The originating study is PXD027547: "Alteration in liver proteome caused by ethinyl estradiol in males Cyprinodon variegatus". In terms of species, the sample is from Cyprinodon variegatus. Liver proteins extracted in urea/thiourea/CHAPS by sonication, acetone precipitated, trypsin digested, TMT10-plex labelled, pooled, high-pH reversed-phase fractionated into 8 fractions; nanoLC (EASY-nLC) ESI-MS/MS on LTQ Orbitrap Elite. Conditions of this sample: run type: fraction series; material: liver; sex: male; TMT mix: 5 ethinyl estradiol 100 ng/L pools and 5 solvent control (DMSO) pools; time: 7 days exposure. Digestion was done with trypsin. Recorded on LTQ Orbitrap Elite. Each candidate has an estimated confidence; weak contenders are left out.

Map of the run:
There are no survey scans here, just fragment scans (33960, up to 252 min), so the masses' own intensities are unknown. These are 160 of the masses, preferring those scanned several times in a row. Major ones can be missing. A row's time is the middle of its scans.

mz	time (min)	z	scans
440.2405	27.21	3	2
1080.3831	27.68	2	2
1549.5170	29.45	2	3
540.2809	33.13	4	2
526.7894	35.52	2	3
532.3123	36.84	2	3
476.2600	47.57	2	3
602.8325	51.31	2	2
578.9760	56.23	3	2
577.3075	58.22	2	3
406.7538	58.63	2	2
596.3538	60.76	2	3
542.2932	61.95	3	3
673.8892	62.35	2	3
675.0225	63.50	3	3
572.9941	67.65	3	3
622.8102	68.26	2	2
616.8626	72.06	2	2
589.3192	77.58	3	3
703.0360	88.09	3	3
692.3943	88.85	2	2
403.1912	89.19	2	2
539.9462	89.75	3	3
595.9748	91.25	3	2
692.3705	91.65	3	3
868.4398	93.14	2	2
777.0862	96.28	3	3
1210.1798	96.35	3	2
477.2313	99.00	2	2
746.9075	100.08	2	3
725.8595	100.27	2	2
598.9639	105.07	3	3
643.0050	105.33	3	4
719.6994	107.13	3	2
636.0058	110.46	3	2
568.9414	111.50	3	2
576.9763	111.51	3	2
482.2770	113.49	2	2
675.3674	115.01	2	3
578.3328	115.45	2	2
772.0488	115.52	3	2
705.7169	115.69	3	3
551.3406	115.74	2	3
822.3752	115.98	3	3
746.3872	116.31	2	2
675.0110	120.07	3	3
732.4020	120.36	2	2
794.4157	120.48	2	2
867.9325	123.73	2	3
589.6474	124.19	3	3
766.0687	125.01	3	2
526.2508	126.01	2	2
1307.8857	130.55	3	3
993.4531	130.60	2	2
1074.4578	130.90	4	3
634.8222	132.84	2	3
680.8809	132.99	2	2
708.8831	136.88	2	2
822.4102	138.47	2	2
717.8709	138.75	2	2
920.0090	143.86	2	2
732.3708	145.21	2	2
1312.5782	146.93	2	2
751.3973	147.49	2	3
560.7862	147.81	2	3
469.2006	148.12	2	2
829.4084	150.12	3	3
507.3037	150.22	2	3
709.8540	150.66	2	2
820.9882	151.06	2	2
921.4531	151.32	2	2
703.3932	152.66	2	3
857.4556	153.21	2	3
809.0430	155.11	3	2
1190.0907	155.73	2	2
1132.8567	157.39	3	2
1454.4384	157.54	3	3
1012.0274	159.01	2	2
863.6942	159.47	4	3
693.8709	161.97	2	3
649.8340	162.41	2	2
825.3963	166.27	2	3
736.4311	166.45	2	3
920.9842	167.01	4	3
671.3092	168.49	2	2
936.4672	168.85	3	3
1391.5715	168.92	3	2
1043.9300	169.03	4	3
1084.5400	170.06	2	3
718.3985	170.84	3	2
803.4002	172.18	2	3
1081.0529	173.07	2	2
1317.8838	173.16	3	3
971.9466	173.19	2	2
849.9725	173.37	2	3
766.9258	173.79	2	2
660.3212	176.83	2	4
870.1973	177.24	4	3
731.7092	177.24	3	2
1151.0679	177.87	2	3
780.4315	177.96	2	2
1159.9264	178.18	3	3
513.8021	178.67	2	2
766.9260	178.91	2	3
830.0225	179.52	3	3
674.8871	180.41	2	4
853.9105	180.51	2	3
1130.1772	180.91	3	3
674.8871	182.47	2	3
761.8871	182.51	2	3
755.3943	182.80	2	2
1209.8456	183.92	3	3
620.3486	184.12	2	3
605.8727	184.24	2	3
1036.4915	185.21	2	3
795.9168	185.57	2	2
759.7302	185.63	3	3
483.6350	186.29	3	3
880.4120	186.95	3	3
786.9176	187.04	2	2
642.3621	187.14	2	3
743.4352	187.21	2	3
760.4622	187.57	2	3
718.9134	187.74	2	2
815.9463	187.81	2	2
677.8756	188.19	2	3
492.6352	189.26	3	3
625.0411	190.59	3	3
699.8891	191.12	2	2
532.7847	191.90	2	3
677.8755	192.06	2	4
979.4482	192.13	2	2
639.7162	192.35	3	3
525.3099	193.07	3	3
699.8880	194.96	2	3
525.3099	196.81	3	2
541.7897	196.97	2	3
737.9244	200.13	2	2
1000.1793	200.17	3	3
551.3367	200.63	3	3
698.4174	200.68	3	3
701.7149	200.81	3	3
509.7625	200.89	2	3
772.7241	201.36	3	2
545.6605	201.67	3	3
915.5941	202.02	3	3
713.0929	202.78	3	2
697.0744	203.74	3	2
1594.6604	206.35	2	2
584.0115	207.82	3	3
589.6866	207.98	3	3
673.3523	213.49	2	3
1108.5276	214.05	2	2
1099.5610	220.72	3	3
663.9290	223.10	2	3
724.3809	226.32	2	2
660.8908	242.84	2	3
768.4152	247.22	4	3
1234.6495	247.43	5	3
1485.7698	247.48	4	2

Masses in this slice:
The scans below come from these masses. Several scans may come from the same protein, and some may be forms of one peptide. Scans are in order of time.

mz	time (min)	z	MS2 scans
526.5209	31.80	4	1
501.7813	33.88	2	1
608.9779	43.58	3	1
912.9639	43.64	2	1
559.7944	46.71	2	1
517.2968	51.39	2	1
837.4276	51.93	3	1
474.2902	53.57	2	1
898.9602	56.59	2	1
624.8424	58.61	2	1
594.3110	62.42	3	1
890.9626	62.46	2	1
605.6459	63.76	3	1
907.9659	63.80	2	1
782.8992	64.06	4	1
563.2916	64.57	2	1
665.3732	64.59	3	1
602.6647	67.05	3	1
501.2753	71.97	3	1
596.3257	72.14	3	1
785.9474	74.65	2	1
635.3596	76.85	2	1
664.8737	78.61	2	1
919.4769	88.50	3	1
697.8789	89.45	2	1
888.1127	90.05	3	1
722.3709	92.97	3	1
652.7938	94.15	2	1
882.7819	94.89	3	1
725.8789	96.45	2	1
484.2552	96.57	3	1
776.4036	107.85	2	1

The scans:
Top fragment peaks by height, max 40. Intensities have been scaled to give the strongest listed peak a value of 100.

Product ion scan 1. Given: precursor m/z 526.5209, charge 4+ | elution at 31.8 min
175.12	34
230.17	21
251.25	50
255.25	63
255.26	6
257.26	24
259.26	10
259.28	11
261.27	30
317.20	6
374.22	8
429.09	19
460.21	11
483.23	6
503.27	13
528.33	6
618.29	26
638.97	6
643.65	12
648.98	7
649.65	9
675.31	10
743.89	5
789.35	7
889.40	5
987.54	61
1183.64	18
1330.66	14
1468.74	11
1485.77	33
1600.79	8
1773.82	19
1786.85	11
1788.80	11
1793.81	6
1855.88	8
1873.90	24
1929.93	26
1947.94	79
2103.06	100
Ions assigned:
- precursor, 2103.06
- y7, 987.54
- y1, 175.12
- y12, 1485.77
- b4, 618.29
- intact tag, 230.17
- y9-NH3, 1183.64
- b3, 503.27
- b15(3+), 643.65
- y15, 1786.85
- y4, 460.21
- y12-NH3, 1468.74
- b5, 675.31
- y13, 1600.79
- b2, 374.22
- b6, 789.35
- internal P(ox)GK(tmt), 528.33
- b1, 317.20
Top candidate: (tmt)-SGEDGNNGRP(ox)GK(tmt)P(ox)GDR
Est. probability: 0.75
Source protein: Collagen, type I, alpha 2 (A0A3Q2FX51), if the peptide is right

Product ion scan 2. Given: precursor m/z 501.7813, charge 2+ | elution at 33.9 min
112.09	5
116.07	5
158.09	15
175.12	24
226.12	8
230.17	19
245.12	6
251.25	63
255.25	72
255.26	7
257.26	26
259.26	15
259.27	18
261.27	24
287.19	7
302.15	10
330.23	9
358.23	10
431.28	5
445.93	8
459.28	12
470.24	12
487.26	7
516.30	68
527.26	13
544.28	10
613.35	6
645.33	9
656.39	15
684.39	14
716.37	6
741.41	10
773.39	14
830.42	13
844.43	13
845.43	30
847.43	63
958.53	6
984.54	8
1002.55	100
Ions assigned:
- precursor, 1002.55
- b4, 516.30
- y1, 175.12
- intact tag, 230.17
- a6, 656.39
- y1-NH3, 158.09
- b6, 684.39
- y6-NH3, 527.26
- y5-NH3, 470.24
- b3, 459.28
- y6, 544.28
- b7, 741.41
- y3-NH3, 302.15
- b2, 358.23
- y7, 645.33
- a2, 330.23
- internal GPA, 226.12
- y5, 487.26
- b1, 287.19
- b5, 613.35
- y8, 716.37
- y2-NH3, 245.12
- a3, 431.28
- Imm-R-NH3, 112.09
Top candidate: (tmt)-GATGPAGSR
Est. probability: 0.99
Source protein: Collagen, type I, alpha 2 (A0A3Q2FX51)

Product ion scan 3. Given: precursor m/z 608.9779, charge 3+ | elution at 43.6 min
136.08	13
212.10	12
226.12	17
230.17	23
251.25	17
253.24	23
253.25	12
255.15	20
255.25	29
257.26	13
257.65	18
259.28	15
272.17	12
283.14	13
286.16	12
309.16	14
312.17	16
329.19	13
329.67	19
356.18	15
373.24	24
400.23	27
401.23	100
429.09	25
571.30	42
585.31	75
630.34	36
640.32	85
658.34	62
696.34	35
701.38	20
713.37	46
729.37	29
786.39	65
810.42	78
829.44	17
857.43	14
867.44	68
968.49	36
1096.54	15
Ions assigned:
- b2, 401.23
- b5-H2O, 640.32
- y8, 810.42
- y6, 585.31
- y9, 867.44
- b7, 786.39
- b5, 658.34
- y7, 713.37
- b4, 571.30
- a5, 630.34
- y10, 968.49
- y7-NH3, 696.34
- b6, 729.37
- y4, 400.23
- a2, 373.24
- intact tag, 230.17
- a6, 701.38
- y2-NH3, 255.15
- a8, 829.44
- internal PQ, 226.12
- y3-NH3, 312.17
- y12, 1096.54
- b8, 857.43
- internal GPQ, 283.14
- y3, 329.19
- y2, 272.17
Top candidate: (tmt)-GNP(ox)GSAGATGPQGQAGPR
Est. probability: 0.75
Source protein: Collagen, type I, alpha 2 (A0A3Q2FX51), if the peptide is right

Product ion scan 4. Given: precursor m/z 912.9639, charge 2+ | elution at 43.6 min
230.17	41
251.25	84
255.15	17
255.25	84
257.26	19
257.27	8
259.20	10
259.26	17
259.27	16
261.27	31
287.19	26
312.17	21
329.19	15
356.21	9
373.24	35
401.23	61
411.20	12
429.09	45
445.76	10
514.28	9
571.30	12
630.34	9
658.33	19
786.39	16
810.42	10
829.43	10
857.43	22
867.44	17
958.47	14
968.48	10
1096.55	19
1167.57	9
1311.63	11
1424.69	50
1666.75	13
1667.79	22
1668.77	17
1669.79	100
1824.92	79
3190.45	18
Ions assigned:
- precursor, 1824.92
- b2, 401.23
- y16, 1424.69
- intact tag, 230.17
- a2, 373.24
- b1, 287.19
- b8, 857.43
- y3-NH3, 312.17
- b5, 658.33
- y12, 1096.55
- y9, 867.44
- y2-NH3, 255.15
- b7, 786.39
- y3, 329.19
- b9, 958.47
- b4, 571.30
- internal PQGQ, 411.20
- y15, 1311.63
- y8, 810.42
- y10, 968.48
- a8, 829.43
- a1, 259.20
- a5, 630.34
- y13, 1167.57
- b3, 514.28
Top candidate: (tmt)-GNP(ox)GSAGATGPQGQAGPR
Est. probability: 0.90
Source protein: Collagen, type I, alpha 2 (A0A3Q2FX51)

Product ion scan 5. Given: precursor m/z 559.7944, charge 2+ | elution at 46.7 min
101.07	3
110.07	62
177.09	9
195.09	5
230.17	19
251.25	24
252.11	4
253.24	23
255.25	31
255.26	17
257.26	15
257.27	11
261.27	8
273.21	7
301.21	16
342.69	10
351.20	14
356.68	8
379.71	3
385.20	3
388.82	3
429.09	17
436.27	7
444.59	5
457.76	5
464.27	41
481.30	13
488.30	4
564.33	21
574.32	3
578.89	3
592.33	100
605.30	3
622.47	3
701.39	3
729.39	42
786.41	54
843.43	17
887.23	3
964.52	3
Ions assigned:
- b3, 592.33
- Imm-H, 110.07
- b5, 786.41
- b4, 729.39
- b2, 464.27
- a3, 564.33
- intact tag, 230.17
- b6, 843.43
- b1, 301.21
- y2, 177.09
- b4-NH3(2+), 356.68
- a1, 273.21
- a2, 436.27
- internal HG, 195.09
- internal HGG, 252.11
- a4, 701.39
- b5-NH3(2+), 385.20
- b3-H2O, 574.32
- Imm-Q, 101.07
Top candidate: (tmt)-AYQHGGVTG
Est. probability: 0.99
Source protein: ATP-dependent helicase RENT1 (UPF1, A0A3Q2E2N2)

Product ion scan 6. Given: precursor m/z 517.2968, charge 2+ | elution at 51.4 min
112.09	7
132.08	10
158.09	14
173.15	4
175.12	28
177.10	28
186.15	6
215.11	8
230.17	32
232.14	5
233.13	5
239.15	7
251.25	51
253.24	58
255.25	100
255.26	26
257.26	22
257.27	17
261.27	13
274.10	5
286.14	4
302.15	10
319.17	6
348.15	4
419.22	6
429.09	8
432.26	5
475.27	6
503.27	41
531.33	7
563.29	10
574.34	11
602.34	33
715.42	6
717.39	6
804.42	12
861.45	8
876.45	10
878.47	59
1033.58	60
Ions assigned:
- precursor, 1033.58
- b3, 503.27
- b4, 602.34
- intact tag, 230.17
- y1, 175.12
- y1-NH3, 158.09
- a4, 574.34
- y3-NH3, 302.15
- y2-NH3, 215.11
- Imm-R-NH3, 112.09
- y5, 531.33
- y3, 319.17
- a3, 475.27
- b5, 715.42
- y7, 717.39
- y2, 232.14
- y4, 432.26
- internal GEV, 286.14
Top candidate: (tmt)-SGEVISGR
Est. probability: 0.98
Source protein: Apolipoprotein Bb, tandem duplicate 2 (A0A3Q2C8H7)

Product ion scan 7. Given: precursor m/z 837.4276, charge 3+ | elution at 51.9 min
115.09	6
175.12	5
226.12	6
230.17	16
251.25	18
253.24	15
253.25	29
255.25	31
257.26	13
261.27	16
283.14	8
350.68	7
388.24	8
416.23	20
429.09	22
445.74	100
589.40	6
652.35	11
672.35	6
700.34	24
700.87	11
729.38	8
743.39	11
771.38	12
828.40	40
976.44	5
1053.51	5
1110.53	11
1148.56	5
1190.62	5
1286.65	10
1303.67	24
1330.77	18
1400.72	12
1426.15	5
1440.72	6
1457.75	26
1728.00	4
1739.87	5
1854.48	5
Ions assigned:
- b7, 828.40
- y12, 1457.75
- y10, 1303.67
- b5, 700.34
- b2, 416.23
- intact tag, 230.17
- y11, 1400.72
- b6, 771.38
- y11(2+), 700.87
- b10, 1110.53
- a6, 743.39
- y10(2+), 652.35
- y10-NH3, 1286.65
- a2, 388.24
- y12(2+), 729.38
- internal GPQ, 283.14
- a5, 672.35
- internal PQ, 226.12
- y3, 589.40
- y12-NH3, 1440.72
- y1, 175.12
- y9, 1190.62
- b9, 1053.51
- y15, 1739.87
Top candidate: (tmt)-GEP(ox)GNAGPQGPP(ox)GTQGEEGK(tmt)R
Est. probability: 0.70
Source protein: Collagen, type I, alpha 2 (A0A3Q2FX51), if the peptide is right

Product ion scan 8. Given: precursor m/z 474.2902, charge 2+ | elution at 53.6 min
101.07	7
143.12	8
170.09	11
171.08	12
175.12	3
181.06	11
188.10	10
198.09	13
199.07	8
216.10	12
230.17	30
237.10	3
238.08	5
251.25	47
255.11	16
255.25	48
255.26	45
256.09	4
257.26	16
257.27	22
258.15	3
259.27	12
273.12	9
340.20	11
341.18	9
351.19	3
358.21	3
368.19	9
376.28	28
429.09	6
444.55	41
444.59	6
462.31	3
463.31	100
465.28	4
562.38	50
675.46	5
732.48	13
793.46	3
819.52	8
Ions assigned:
- y2, 463.31
- y3, 562.38
- intact tag, 230.17
- y1, 376.28
- b3-H2O, 255.11
- y5, 732.48
- b2-H2O, 198.09
- b2, 216.10
- a2, 188.10
- b3, 273.12
- b4-H2O, 368.19
- b2-NH3, 199.07
- y6, 819.52
- a1, 101.07
- y4, 675.46
- precursor-H2O(2+), 465.28
- b3-NH3, 256.09
- internal SGL, 258.15
Top candidate: QSGLVSK(tmt)
Est. probability: 0.99
Source protein: Enoyl-CoA hydratase, mitochondrial (A0A3Q2FGB0)

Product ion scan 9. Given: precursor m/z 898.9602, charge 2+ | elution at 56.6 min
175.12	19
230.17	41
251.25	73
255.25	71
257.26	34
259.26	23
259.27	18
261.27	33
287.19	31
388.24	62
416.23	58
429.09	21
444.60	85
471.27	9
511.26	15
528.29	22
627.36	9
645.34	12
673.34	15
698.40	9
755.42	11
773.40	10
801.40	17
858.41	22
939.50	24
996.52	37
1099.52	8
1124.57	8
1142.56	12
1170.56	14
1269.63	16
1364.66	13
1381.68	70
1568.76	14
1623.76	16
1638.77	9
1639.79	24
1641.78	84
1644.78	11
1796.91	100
Ions assigned:
- precursor, 1796.91
- y16, 1381.68
- a2, 388.24
- b2, 416.23
- intact tag, 230.17
- y12, 996.52
- b1, 287.19
- y11, 939.50
- b7, 858.41
- y6, 528.29
- y1, 175.12
- b6, 801.40
- b12, 1269.63
- b5, 673.34
- b11, 1170.56
- y16-NH3, 1364.66
- a11, 1142.56
- a5, 645.34
- y9, 755.42
- a6, 773.40
- y8, 698.40
- y5, 471.27
- y7, 627.36
- b10, 1099.52
- y13, 1124.57
Top candidate: (tmt)-GEP(ox)GSQGPSGAVGPAGAR
Est. probability: 0.70
Source protein: Collagen, type I, alpha 2 (A0A3Q2FX51), if the peptide is right

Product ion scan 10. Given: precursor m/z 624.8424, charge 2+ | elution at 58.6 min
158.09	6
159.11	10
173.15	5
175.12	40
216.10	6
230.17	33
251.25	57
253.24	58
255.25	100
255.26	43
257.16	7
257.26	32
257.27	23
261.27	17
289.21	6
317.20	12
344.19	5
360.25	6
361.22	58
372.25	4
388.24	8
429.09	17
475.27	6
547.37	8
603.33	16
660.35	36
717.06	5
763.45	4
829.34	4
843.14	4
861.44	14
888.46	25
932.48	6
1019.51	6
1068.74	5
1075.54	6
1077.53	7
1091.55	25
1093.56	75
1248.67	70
Ions assigned:
- precursor, 1248.67
- y3, 361.22
- y1, 175.12
- b5, 660.35
- intact tag, 230.17
- b7, 888.46
- b4, 603.33
- y8, 861.44
- b1, 317.20
- b2, 388.24
- y2-NH3, 257.16
- a1, 289.21
- b3, 475.27
- a2, 360.25
- y9, 932.48
- y1-NH3, 158.09
- y3-NH3, 344.19
Top candidate: (tmt)-SASQGIDSVR
Est. probability: 0.99
Source protein: alanine transaminase (A0A3Q2EGZ6)

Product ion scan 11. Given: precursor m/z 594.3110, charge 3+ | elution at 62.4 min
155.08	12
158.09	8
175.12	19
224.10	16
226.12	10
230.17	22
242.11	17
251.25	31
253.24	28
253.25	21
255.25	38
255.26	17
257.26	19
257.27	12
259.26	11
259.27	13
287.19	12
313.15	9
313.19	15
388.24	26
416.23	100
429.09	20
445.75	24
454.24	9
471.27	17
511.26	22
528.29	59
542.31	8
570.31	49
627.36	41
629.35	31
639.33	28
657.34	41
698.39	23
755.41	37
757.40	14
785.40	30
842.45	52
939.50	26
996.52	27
Ions assigned:
- b2, 416.23
- y6, 528.29
- y10, 842.45
- b4, 570.31
- y7, 627.36
- b5, 657.34
- y9, 755.41
- a5, 629.35
- b6, 785.40
- b5-H2O, 639.33
- y12, 996.52
- y11, 939.50
- a2, 388.24
- y8, 698.39
- intact tag, 230.17
- y6-NH3, 511.26
- y1, 175.12
- y5, 471.27
- internal PGS, 242.11
- internal PGS-H2O, 224.10
- b1, 287.19
- internal PG, 155.08
- internal GPA, 226.12
- internal PSGA, 313.15
- y5-NH3, 454.24
- y1-NH3, 158.09
- a4, 542.31
Top candidate: (tmt)-GEPGSQGPSGAVGPAGAR
Est. probability: 0.99
Source protein: Collagen, type I, alpha 2 (A0A3Q2FX51)

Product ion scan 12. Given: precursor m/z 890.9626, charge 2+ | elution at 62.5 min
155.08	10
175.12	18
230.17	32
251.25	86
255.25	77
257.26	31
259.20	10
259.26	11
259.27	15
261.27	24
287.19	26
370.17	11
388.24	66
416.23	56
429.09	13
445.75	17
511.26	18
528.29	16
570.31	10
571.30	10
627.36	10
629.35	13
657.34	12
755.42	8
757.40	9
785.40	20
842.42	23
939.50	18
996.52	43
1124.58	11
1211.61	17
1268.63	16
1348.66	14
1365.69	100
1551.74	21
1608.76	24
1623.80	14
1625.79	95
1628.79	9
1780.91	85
Same neutral mass as scan 11, at another charge and at about the same time. The peaks in common include that scan's b5, b6, y1, y6, y7, y9, y11 and y12.
Ions assigned:
- y16, 1365.69
- precursor, 1780.91
- a2, 388.24
- b2, 416.23
- y12, 996.52
- intact tag, 230.17
- b1, 287.19
- b7, 842.42
- b6, 785.40
- y1, 175.12
- y6-NH3, 511.26
- y11, 939.50
- y14, 1211.61
- y6, 528.29
- y15, 1268.63
- y16-NH3, 1348.66
- a5, 629.35
- b5, 657.34
- y13, 1124.58
- internal PGSQ, 370.17
- a1, 259.20
- b4, 570.31
- y7, 627.36
- internal PG, 155.08
- a6, 757.40
- y9, 755.42
Top candidate: (tmt)-GEPGSQGPSGAVGPAGAR
Est. probability: 0.99
Source protein: Collagen, type I, alpha 2 (A0A3Q2FX51)

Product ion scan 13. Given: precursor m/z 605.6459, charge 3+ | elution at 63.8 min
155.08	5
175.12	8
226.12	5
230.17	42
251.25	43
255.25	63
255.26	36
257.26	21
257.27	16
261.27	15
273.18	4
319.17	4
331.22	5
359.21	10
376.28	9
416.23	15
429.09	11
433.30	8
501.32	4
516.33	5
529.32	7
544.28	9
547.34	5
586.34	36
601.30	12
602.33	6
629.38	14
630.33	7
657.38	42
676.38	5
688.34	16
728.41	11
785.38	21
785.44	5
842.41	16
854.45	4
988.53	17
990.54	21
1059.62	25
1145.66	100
Ions assigned:
- intact tag, 230.17
- b5, 657.38
- b4, 586.34
- y8, 785.38
- y9, 842.41
- y7, 688.34
- b2, 416.23
- a5, 629.38
- y6, 601.30
- b6, 728.41
- y5, 544.28
- y1, 175.12
- b3, 529.32
- b7, 785.44
- a3, 501.32
- y3, 319.17
Top candidate: (tmt)-GEIGAAGSTGPSGPQGSR
Est. probability: 0.99
Source protein: Collagen, type I, alpha 2 (A0A3Q2FX51)

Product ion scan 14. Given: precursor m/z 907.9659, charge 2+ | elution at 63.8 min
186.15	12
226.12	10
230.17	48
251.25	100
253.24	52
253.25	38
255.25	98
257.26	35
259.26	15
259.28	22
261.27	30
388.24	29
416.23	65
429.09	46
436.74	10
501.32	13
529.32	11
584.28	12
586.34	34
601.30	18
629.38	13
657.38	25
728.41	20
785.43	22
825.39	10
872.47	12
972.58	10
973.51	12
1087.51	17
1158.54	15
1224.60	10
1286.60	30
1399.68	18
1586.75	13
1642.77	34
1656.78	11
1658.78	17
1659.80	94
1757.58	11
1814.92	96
Same neutral mass as scan 13, at another charge and at about the same time. The peaks in common include that scan's b2, b3, b4, b5, b6, b7 and y6.
Ions assigned:
- precursor, 1814.92
- b2, 416.23
- intact tag, 230.17
- b4, 586.34
- y15, 1286.60
- a2, 388.24
- b5, 657.38
- b7, 785.43
- b6, 728.41
- y16, 1399.68
- y6, 601.30
- y12, 1087.51
- y13, 1158.54
- a5, 629.38
- a3, 501.32
- y6-NH3, 584.28
- b8, 872.47
- b9, 973.51
- b3, 529.32
- y9-NH3, 825.39
Top candidate: (tmt)-GEIGAAGSTGPSGPQGSR
Est. probability: 0.99
Source protein: Collagen, type I, alpha 2 (A0A3Q2FX51)

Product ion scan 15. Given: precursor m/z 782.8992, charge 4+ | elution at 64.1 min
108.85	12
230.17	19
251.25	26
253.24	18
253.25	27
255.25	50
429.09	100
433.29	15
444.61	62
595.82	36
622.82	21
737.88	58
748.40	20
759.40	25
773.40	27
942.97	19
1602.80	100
Ions assigned:
- b13, 1602.80
- b11(2+), 737.88
- b8(2+), 595.82
- b12(2+), 773.40
- y10(2+), 622.82
- y5, 748.40
- b16(2+), 942.97
- intact tag, 230.17
- y2, 433.29
Top candidate: (tmt)-GDTGSK(tmt)GEP(ox)GNAGPQGPP(ox)GTQGEEGK(tmt)
Est. probability: 0.35
Source protein: Collagen, type I, alpha 2 (A0A3Q2FX51), if the peptide is right

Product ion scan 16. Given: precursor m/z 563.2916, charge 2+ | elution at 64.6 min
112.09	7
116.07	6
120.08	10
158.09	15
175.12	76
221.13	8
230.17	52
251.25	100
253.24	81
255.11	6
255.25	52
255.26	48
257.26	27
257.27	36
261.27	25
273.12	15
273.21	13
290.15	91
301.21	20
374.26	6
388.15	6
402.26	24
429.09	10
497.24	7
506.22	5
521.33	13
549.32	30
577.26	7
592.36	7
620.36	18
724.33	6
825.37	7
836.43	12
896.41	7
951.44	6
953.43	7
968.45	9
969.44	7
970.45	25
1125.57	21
Ions assigned:
- y2, 290.15
- y1, 175.12
- intact tag, 230.17
- b3, 549.32
- b2, 402.26
- precursor, 1125.57
- b1, 301.21
- b4, 620.36
- y1-NH3, 158.09
- y2-NH3, 273.12
- a1, 273.21
- a3, 521.33
- b6, 836.43
- Imm-F, 120.08
- y7, 825.37
- Imm-R-NH3, 112.09
- y5, 577.26
- a4, 592.36
- y6, 724.33
- y3-NH3, 388.15
- a2, 374.26
- y4, 506.22
Top candidate: (tmt)-ATFATDDR
Est. probability: 0.99
Source protein: Enoyl-CoA hydratase, mitochondrial (A0A3Q2FGB0)

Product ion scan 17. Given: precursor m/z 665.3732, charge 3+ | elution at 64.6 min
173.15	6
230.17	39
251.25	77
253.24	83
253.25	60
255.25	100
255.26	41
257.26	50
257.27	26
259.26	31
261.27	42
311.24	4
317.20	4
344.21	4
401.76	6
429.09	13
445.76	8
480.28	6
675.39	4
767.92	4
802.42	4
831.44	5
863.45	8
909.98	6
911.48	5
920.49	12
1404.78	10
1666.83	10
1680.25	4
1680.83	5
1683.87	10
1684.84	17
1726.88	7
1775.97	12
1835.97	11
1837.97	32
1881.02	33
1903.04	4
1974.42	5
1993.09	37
Ions assigned:
- intact tag, 230.17
- b9, 1775.97
- b4(2+), 480.28
- b1, 344.21
Top candidate: (tmt)-NK(tmt)EEENK(tmt)ESSI
Est. probability: 0.90
Source protein: Solute carrier organic anion transporter family member (A0A3Q2DKZ7)

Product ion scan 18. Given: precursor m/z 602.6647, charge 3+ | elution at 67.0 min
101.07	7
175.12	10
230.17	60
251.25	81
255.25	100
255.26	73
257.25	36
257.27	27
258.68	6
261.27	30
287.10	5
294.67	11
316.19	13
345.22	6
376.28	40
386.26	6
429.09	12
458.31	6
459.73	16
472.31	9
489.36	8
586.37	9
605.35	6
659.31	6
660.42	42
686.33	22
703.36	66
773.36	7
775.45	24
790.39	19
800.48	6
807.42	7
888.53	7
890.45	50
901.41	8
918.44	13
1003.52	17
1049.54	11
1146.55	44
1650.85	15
Ions assigned:
- b4, 703.36
- intact tag, 230.17
- a6, 890.45
- y4, 660.42
- y1, 376.28
- y5, 775.45
- b4-NH3, 686.33
- b5, 790.39
- b6(2+), 459.73
- b6, 918.44
- b3(2+), 294.67
- b6-NH3, 901.41
- y2, 489.36
- Imm-Q, 101.07
- y6, 888.53
- b5-NH3, 773.36
- b10(2+), 659.31
- internal N(deam)GN, 287.10
Top candidate: (tmt)-SRDDSQLN(deam)GNIK(tmt)
Est. probability: 0.99
Source protein: Cell cycle control protein (A0A3Q2DYA0)

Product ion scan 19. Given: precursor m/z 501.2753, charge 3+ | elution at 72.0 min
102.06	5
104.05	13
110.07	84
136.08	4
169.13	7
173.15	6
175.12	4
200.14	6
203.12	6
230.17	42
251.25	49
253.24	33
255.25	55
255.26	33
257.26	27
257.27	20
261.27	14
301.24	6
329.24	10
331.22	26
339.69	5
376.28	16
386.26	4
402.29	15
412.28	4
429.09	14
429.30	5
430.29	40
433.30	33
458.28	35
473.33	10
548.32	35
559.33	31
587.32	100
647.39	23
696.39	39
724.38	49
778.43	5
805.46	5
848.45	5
Ions assigned:
- b3, 587.32
- Imm-H, 110.07
- b4, 724.38
- intact tag, 230.17
- a2, 430.29
- a4, 696.39
- b2, 458.28
- y3, 548.32
- y2, 433.30
- a3, 559.33
- y4, 647.39
- y1, 376.28
- Imm-M, 104.05
- b1, 329.24
- a1, 301.24
- Imm-E, 102.06
- y5, 778.43
Top candidate: (tmt)-VEEHMVDGK(tmt)
Est. probability: 0.99
Source protein: 3'-phosphate/5'-hydroxy nucleic acid ligase (A0A3Q2EIQ9)

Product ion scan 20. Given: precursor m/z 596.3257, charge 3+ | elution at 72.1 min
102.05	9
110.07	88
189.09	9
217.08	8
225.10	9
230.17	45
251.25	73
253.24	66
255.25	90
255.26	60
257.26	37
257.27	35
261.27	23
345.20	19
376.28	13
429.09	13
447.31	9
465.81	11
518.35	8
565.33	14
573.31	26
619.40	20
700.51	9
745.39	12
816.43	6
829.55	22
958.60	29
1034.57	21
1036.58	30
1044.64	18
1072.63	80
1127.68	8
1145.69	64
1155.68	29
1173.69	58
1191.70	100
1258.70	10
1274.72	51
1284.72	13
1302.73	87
Ions assigned:
- Imm-H, 110.07
- b7, 1302.73
- b5, 1072.63
- a6, 1145.69
- b6, 1173.69
- intact tag, 230.17
- b4, 958.60
- b6-H2O, 1155.68
- b3, 829.55
- a5, 1044.64
- b7-H2O, 1284.72
- Imm-E, 102.05
- b2, 700.51
Top candidate: (tmt)-K(tmt)LEENTEHSEL
Est. probability: 0.95
Source protein: Liver carboxylesterase 2-like (A0A3Q2CHP4)

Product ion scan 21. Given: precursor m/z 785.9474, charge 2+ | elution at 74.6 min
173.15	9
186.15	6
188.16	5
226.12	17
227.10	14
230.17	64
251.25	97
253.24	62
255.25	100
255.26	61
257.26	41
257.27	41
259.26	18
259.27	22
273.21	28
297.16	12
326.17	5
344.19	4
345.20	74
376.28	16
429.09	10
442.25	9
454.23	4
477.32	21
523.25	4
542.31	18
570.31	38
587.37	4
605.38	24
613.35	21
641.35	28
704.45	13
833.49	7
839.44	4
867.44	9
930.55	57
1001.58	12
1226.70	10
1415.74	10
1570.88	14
Ions assigned:
- b1, 345.20
- intact tag, 230.17
- y6, 930.55
- b3, 570.31
- b4, 641.35
- y3, 605.38
- a4, 613.35
- y2, 477.32
- a3, 542.31
- y1, 376.28
- precursor, 1570.88
- y4, 704.45
- y7, 1001.58
- internal PQA, 297.16
- y9, 1226.70
- b6, 867.44
- b2, 442.25
- y5, 833.49
- internal PEV, 326.17
- y3-H2O, 587.37
- internal PEVQ, 454.23
- internal PQAPE, 523.25
Top candidate: (tmt)-DPQAPEVQTK(tmt)
Est. probability: 0.99
Source protein: Liver carboxylesterase 2-like (A0A3Q2CHP4)

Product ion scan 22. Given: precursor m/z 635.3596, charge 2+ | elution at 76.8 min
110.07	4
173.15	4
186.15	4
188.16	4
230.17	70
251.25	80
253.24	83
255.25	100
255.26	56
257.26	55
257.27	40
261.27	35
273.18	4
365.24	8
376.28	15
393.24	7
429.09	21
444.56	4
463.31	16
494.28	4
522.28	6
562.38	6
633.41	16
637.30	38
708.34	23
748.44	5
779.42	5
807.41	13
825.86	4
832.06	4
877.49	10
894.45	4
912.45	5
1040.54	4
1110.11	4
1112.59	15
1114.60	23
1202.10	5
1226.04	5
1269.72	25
Ions assigned:
- intact tag, 230.17
- b3, 637.30
- precursor, 1269.72
- b4, 708.34
- y2, 463.31
- y4, 633.41
- y1, 376.28
- b5, 807.41
- y6, 877.49
- a1, 365.24
- b1, 393.24
- y3, 562.38
- b2, 522.28
- y5, 748.44
- a5, 779.42
- a2, 494.28
Top candidate: (tmt)-YEDAVSK(tmt)
Est. probability: 0.99
Source protein: DnaJ homolog subfamily C member 3 (A0A3Q2DER9)

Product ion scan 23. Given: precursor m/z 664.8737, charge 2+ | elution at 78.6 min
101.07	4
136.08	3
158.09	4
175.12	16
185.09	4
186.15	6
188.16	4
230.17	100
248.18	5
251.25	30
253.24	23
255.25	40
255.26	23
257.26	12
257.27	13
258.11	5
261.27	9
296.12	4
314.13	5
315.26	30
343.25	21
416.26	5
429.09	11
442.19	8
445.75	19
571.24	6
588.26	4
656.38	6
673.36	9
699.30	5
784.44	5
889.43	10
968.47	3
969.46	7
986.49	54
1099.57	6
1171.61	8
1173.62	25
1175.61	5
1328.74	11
Ions assigned:
- intact tag, 230.17
- y8, 986.49
- a1, 315.26
- b1, 343.25
- y1, 175.12
- precursor, 1328.74
- y7, 889.43
- y5, 673.36
- internal PSEQ, 442.19
- y8-NH3, 969.46
- b4, 656.38
- internal PSEQE, 571.24
- internal PSEQEQ, 699.30
- y3, 416.26
- b5, 784.44
- internal PSE, 314.13
- y1-NH3, 158.09
- Imm-Q, 101.07
- internal PSE-H2O, 296.12
- y8-H2O, 968.47
Top candidate: (tmt)-IPSEQEQLR
Est. probability: 0.99
Source protein: ATP-dependent helicase RENT1 (UPF1, A0A3Q2E2N2)

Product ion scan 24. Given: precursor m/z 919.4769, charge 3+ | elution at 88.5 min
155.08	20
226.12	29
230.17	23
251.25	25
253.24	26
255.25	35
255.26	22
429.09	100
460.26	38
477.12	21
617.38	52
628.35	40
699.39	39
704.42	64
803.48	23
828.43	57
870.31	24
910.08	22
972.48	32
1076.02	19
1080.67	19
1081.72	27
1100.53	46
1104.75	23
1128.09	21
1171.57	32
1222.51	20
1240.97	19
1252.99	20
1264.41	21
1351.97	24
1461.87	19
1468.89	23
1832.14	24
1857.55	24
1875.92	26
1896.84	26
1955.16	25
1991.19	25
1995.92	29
Ions assigned:
- y5, 704.42
- b6, 828.43
- y4, 617.38
- b9, 1100.53
- b4, 628.35
- b5, 699.39
- b2, 460.26
- b8, 972.48
- b10, 1171.57
- internal PGA, 226.12
- intact tag, 230.17
- y6, 803.48
Top candidate: (tmt)-ETPAAESGQAASPGAAAGEAVSPSGK(tmt)
Est. probability: 0.90
Source protein: Neurobeachin (A0A3Q2DBX2)

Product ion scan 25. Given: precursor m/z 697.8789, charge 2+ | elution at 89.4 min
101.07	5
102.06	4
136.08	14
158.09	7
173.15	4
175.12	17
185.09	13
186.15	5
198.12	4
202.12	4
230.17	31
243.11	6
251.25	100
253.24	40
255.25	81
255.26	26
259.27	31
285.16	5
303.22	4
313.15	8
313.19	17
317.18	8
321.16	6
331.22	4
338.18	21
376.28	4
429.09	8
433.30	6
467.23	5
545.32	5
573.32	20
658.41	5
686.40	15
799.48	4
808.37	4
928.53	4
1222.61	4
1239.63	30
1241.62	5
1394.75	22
Ions assigned:
- intact tag, 230.17
- precursor, 1394.75
- y2, 338.18
- b3, 573.32
- y1, 175.12
- b4, 686.40
- Imm-Y, 136.08
- y1-NH3, 158.09
- y2-NH3, 321.16
- y3, 467.23
- a4, 658.41
- Imm-Q, 101.07
- a3, 545.32
- b5, 799.48
- b1, 331.22
- a1, 303.22
- Imm-E, 102.06
- b6, 928.53
Top candidate: (tmt)-TNQIIEEYR
Est. probability: 0.98
Source protein: Apolipoprotein Bb, tandem duplicate 2 (A0A3Q2C8H7)

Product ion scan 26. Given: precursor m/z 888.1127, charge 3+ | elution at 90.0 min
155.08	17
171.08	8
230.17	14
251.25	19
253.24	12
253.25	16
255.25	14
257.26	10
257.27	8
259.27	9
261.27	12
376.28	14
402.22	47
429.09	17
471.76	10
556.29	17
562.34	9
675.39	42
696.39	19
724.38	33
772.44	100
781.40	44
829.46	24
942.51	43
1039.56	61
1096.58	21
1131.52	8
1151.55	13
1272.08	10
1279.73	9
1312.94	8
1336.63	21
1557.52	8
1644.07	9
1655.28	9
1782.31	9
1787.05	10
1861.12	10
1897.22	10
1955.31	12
Ions assigned:
- y5, 772.44
- y8, 1039.56
- b2, 402.22
- b7, 781.40
- y7, 942.51
- y4, 675.39
- b6, 724.38
- y6, 829.46
- y9, 1096.58
- b13, 1336.63
- a6, 696.39
- b4, 556.29
- internal PG, 155.08
- intact tag, 230.17
- y1, 376.28
- b11, 1151.55
- y7(2+), 471.76
- y3, 562.34
- internal P(ox)G, 171.08
Top candidate: (tmt)-GDPGPAGPSGEQGMVGPP(ox)GPP(ox)GEK(tmt)
Est. probability: 0.75
Source protein: Collagen, type I, alpha 2 (A0A3Q2FX51), if the peptide is right

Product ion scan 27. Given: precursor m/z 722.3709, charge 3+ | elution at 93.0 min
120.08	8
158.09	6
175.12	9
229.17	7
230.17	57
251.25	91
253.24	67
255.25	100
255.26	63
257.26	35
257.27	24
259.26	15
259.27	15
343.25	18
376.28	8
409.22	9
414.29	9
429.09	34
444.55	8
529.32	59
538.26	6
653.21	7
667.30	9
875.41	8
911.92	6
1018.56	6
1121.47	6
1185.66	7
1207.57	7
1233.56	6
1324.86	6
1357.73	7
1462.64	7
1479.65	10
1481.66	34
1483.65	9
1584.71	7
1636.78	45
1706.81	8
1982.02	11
Ions assigned:
- b3, 529.32
- intact tag, 230.17
- y11, 1636.78
- b1, 343.25
- y3, 409.22
- y5, 667.30
- b2, 414.29
- y1, 175.12
- Imm-F, 120.08
- y1-NH3, 158.09
- y13(2+), 911.92
- y4, 538.26
Top candidate: (tmt)-LADPC(cam)PK(tmt)EEEEFSR
Est. probability: 0.99
Source protein: Liver carboxylesterase 2-like (A0A3Q2CHP4)

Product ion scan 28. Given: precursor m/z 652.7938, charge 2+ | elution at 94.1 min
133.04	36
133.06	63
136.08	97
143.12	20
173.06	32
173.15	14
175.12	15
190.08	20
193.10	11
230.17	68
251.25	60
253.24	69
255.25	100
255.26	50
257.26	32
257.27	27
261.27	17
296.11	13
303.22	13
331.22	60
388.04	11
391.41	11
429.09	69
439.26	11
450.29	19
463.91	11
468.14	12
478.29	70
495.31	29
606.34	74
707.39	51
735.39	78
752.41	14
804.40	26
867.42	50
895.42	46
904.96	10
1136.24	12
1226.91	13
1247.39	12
Ions assigned:
- Imm-Y, 136.08
- b4, 735.39
- b3, 606.34
- b2, 478.29
- intact tag, 230.17
- y1, 133.06
- b1, 331.22
- a4, 707.39
- a5, 867.42
- b5, 895.42
- Imm-C(cam), 133.04
- y2-NH3, 173.06
- y2, 190.08
- a2, 450.29
- a1, 303.22
Top candidate: (tmt)-TFQEC(cam)YGGN
Est. probability: 0.99
Source protein: Enoyl-CoA hydratase, mitochondrial (A0A3Q2FGB0)

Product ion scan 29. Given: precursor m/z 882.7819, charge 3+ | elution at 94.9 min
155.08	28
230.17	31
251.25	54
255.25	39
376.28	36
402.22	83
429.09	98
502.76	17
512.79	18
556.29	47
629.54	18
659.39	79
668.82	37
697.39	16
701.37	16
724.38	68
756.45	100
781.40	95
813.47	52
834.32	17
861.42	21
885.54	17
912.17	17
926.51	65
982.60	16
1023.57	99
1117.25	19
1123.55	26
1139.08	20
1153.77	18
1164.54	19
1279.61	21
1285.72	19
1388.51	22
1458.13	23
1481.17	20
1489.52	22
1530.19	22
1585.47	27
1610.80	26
Ions assigned:
- y5, 756.45
- y8, 1023.57
- b7, 781.40
- b2, 402.22
- y4, 659.39
- b6, 724.38
- y7, 926.51
- y6, 813.47
- b4, 556.29
- y1, 376.28
- intact tag, 230.17
- internal PG, 155.08
- b12, 1279.61
Top candidate: (tmt)-GDPGPAGPSGEQGMVGPP(ox)GPPGEK(tmt)
Est. probability: 0.85
Source protein: Collagen, type I, alpha 2 (A0A3Q2FX51)

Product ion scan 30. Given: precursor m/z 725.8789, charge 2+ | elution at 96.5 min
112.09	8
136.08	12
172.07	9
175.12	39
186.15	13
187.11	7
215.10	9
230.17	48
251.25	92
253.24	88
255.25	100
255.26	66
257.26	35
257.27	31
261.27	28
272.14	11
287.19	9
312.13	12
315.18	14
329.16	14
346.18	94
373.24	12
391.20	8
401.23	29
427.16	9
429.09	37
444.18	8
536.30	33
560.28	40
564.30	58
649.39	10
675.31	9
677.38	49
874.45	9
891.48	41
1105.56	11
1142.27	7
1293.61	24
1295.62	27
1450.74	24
Ions assigned:
- y3, 346.18
- b3, 564.30
- b4, 677.38
- intact tag, 230.17
- b6, 891.48
- y5, 560.28
- y1, 175.12
- a3, 536.30
- b2, 401.23
- precursor, 1450.74
- y3-NH3, 329.16
- Imm-Y, 136.08
- a2, 373.24
- y2-NH3, 272.14
- b8, 1105.56
- a4, 649.39
- b1, 287.19
- internal VD, 215.10
- internal GN, 172.07
- b6-NH3, 874.45
- y6, 675.31
- y4-NH3, 444.18
- internal NYL, 391.20
- Imm-R-NH3, 112.09
- internal VD-CO, 187.11
Top candidate: (tmt)-GNYLVDVDGNR
Est. probability: 0.99
Source protein: Uncharacterized protein (A0A3Q2CRS0)

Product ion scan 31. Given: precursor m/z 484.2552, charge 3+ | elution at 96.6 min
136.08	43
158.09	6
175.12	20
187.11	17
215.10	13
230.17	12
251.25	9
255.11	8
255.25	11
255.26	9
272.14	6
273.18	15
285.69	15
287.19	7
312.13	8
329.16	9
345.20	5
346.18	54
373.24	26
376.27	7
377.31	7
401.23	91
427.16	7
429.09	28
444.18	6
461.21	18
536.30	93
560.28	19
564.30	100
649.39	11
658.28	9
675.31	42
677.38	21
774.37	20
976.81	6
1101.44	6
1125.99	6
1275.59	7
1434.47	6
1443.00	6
The same neutral mass as scan 30, at another charge and at about the same time. The peaks in common include scan 30's b1, b2, b3, b4, y1, y3, y5 and y6.
Ions assigned:
- b3, 564.30
- a3, 536.30
- b2, 401.23
- y3, 346.18
- Imm-Y, 136.08
- y6, 675.31
- a2, 373.24
- b4, 677.38
- y1, 175.12
- y7, 774.37
- y5, 560.28
- y4, 461.21
- internal VD-CO, 187.11
- internal VD, 215.10
- intact tag, 230.17
- a4, 649.39
- y6-NH3, 658.28
- y3-NH3, 329.16
- b1, 287.19
- y4-NH3, 444.18
- y2-NH3, 272.14
- y1-NH3, 158.09
Top candidate: (tmt)-GNYLVDVDGNR
Est. probability: 0.99
Source protein: Uncharacterized protein (A0A3Q2CRS0)

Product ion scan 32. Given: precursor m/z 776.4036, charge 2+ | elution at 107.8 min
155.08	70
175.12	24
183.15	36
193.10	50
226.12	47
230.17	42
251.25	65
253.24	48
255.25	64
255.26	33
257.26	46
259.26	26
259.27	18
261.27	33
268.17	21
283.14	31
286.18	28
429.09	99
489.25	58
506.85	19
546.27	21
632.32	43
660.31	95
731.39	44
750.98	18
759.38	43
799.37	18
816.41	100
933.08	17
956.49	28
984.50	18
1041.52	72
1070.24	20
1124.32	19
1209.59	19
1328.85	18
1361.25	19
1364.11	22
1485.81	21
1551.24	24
Ions assigned:
- b7, 816.41
- b5, 660.31
- b10, 1041.52
- b3, 489.25
- internal GPA, 226.12
- a6, 731.39
- b6, 759.38
- a5, 632.32
- intact tag, 230.17
- internal GPAG, 283.14
- a9, 956.49
- y3, 286.18
- b4, 546.27
- y3-H2O, 268.17
- b12, 1209.59
- b9, 984.50
- b7-NH3, 799.37
Top candidate: (tmt)-GSDGNVGPAGPAGPLG
Est. probability: 0.99
Source protein: Collagen, type I, alpha 2 (A0A3Q2FX51)

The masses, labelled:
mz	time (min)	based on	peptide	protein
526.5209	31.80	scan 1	(tmt)-SGEDGNNGRP(ox)GK(tmt)P(ox)GDR (uncertain)	Collagen, type I, alpha 2 (A0A3Q2FX51), if the peptide is right
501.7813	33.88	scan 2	(tmt)-GATGPAGSR	Collagen, type I, alpha 2 (A0A3Q2FX51)
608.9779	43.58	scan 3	(tmt)-GNP(ox)GSAGATGPQGQAGPR (uncertain)	Collagen, type I, alpha 2 (A0A3Q2FX51), if the peptide is right
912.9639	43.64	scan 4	(tmt)-GNP(ox)GSAGATGPQGQAGPR	Collagen, type I, alpha 2 (A0A3Q2FX51)
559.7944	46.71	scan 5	(tmt)-AYQHGGVTG	UPF1
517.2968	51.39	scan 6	(tmt)-SGEVISGR	Apolipoprotein Bb, tandem duplicate 2 (A0A3Q2C8H7)
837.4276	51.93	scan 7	(tmt)-GEP(ox)GNAGPQGPP(ox)GTQGEEGK(tmt)R (uncertain)	Collagen, type I, alpha 2 (A0A3Q2FX51), if the peptide is right
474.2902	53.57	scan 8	QSGLVSK(tmt)	Enoyl-CoA hydratase, mitochondrial (A0A3Q2FGB0)
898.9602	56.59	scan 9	(tmt)-GEP(ox)GSQGPSGAVGPAGAR (uncertain)	Collagen, type I, alpha 2 (A0A3Q2FX51), if the peptide is right
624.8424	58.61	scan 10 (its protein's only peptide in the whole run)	(tmt)-SASQGIDSVR	alanine transaminase (A0A3Q2EGZ6) (rests on one peptide)
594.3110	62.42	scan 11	(tmt)-GEPGSQGPSGAVGPAGAR	Collagen, type I, alpha 2 (A0A3Q2FX51)
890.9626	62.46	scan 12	(tmt)-GEPGSQGPSGAVGPAGAR	Collagen, type I, alpha 2 (A0A3Q2FX51)
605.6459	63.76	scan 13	(tmt)-GEIGAAGSTGPSGPQGSR	Collagen, type I, alpha 2 (A0A3Q2FX51)
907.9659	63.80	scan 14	(tmt)-GEIGAAGSTGPSGPQGSR	Collagen, type I, alpha 2 (A0A3Q2FX51)
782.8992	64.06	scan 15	(tmt)-GDTGSK(tmt)GEP(ox)GNAGPQGPP(ox)GTQGEEGK(tmt) (only a guess)	Collagen, type I, alpha 2 (A0A3Q2FX51), if the peptide is right
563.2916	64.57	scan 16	(tmt)-ATFATDDR	Enoyl-CoA hydratase, mitochondrial (A0A3Q2FGB0)
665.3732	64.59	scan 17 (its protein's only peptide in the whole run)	(tmt)-NK(tmt)EEENK(tmt)ESSI	Solute carrier organic anion transporter family member (A0A3Q2DKZ7) (rests on one peptide)
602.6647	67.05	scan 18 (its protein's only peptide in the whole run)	(tmt)-SRDDSQLN(deam)GNIK(tmt)	Cell cycle control protein (A0A3Q2DYA0) (rests on one peptide)
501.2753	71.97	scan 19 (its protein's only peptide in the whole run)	(tmt)-VEEHMVDGK(tmt)	3'-phosphate/5'-hydroxy nucleic acid ligase (A0A3Q2EIQ9) (rests on one peptide)
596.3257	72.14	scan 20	(tmt)-K(tmt)LEENTEHSEL	Liver carboxylesterase 2-like (A0A3Q2CHP4)
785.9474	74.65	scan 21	(tmt)-DPQAPEVQTK(tmt)	Liver carboxylesterase 2-like (A0A3Q2CHP4)
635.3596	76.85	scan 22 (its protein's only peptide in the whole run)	(tmt)-YEDAVSK(tmt)	DnaJ homolog subfamily C member 3 (A0A3Q2DER9) (rests on one peptide)
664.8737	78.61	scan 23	(tmt)-IPSEQEQLR	UPF1
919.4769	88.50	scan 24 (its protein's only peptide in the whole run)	(tmt)-ETPAAESGQAASPGAAAGEAVSPSGK(tmt)	Neurobeachin (A0A3Q2DBX2) (rests on one peptide)
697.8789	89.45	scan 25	(tmt)-TNQIIEEYR	Apolipoprotein Bb, tandem duplicate 2 (A0A3Q2C8H7)
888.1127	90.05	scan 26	(tmt)-GDPGPAGPSGEQGMVGPP(ox)GPP(ox)GEK(tmt) (uncertain)	Collagen, type I, alpha 2 (A0A3Q2FX51), if the peptide is right
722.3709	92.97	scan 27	(tmt)-LADPC(cam)PK(tmt)EEEEFSR	Liver carboxylesterase 2-like (A0A3Q2CHP4)
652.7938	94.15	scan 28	(tmt)-TFQEC(cam)YGGN	Enoyl-CoA hydratase, mitochondrial (A0A3Q2FGB0)
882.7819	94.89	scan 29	(tmt)-GDPGPAGPSGEQGMVGPP(ox)GPPGEK(tmt)	Collagen, type I, alpha 2 (A0A3Q2FX51)
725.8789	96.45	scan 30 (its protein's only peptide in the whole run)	(tmt)-GNYLVDVDGNR	Uncharacterized protein (A0A3Q2CRS0) (rests on one peptide)
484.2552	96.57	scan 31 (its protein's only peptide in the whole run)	(tmt)-GNYLVDVDGNR	Uncharacterized protein (A0A3Q2CRS0) (rests on one peptide)
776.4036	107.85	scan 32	(tmt)-GSDGNVGPAGPAGPLG	Collagen, type I, alpha 2 (A0A3Q2FX51)

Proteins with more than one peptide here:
- Scans 2, 4, 11, 12, 13, 14, 29 and 32: 6 peptides of Collagen, type I, alpha 2 (A0A3Q2FX51). These scans cover residues 208-223, 238-255, 380-388, 548-565, 779-802 and 935-952 of its 1318 residues. Scans 1, 3, 7, 9, 15 and 26 may belong here too.
- Scans 5 and 23: 2 peptides of ATP-dependent helicase RENT1 (UPF1, A0A3Q2E2N2). These scans cover residues 226-234 and 1090-1098 of its 1102 residues.
- Scans 6 and 25: 2 peptides of Apolipoprotein Bb, tandem duplicate 2 (A0A3Q2C8H7). These scans cover residues 2271-2279 and 3603-3610 of its 3721 residues.
- Scans 8, 16 and 28: 3 peptides of Enoyl-CoA hydratase, mitochondrial (A0A3Q2FGB0). These scans cover residues 108-116, 206-212 and 266-273 of its 291 residues.
- Scans 20, 21 and 27: 3 peptides of Liver carboxylesterase 2-like (A0A3Q2CHP4). These scans cover residues 25-34, 475-488 and 1084-1094 of its 1094 residues.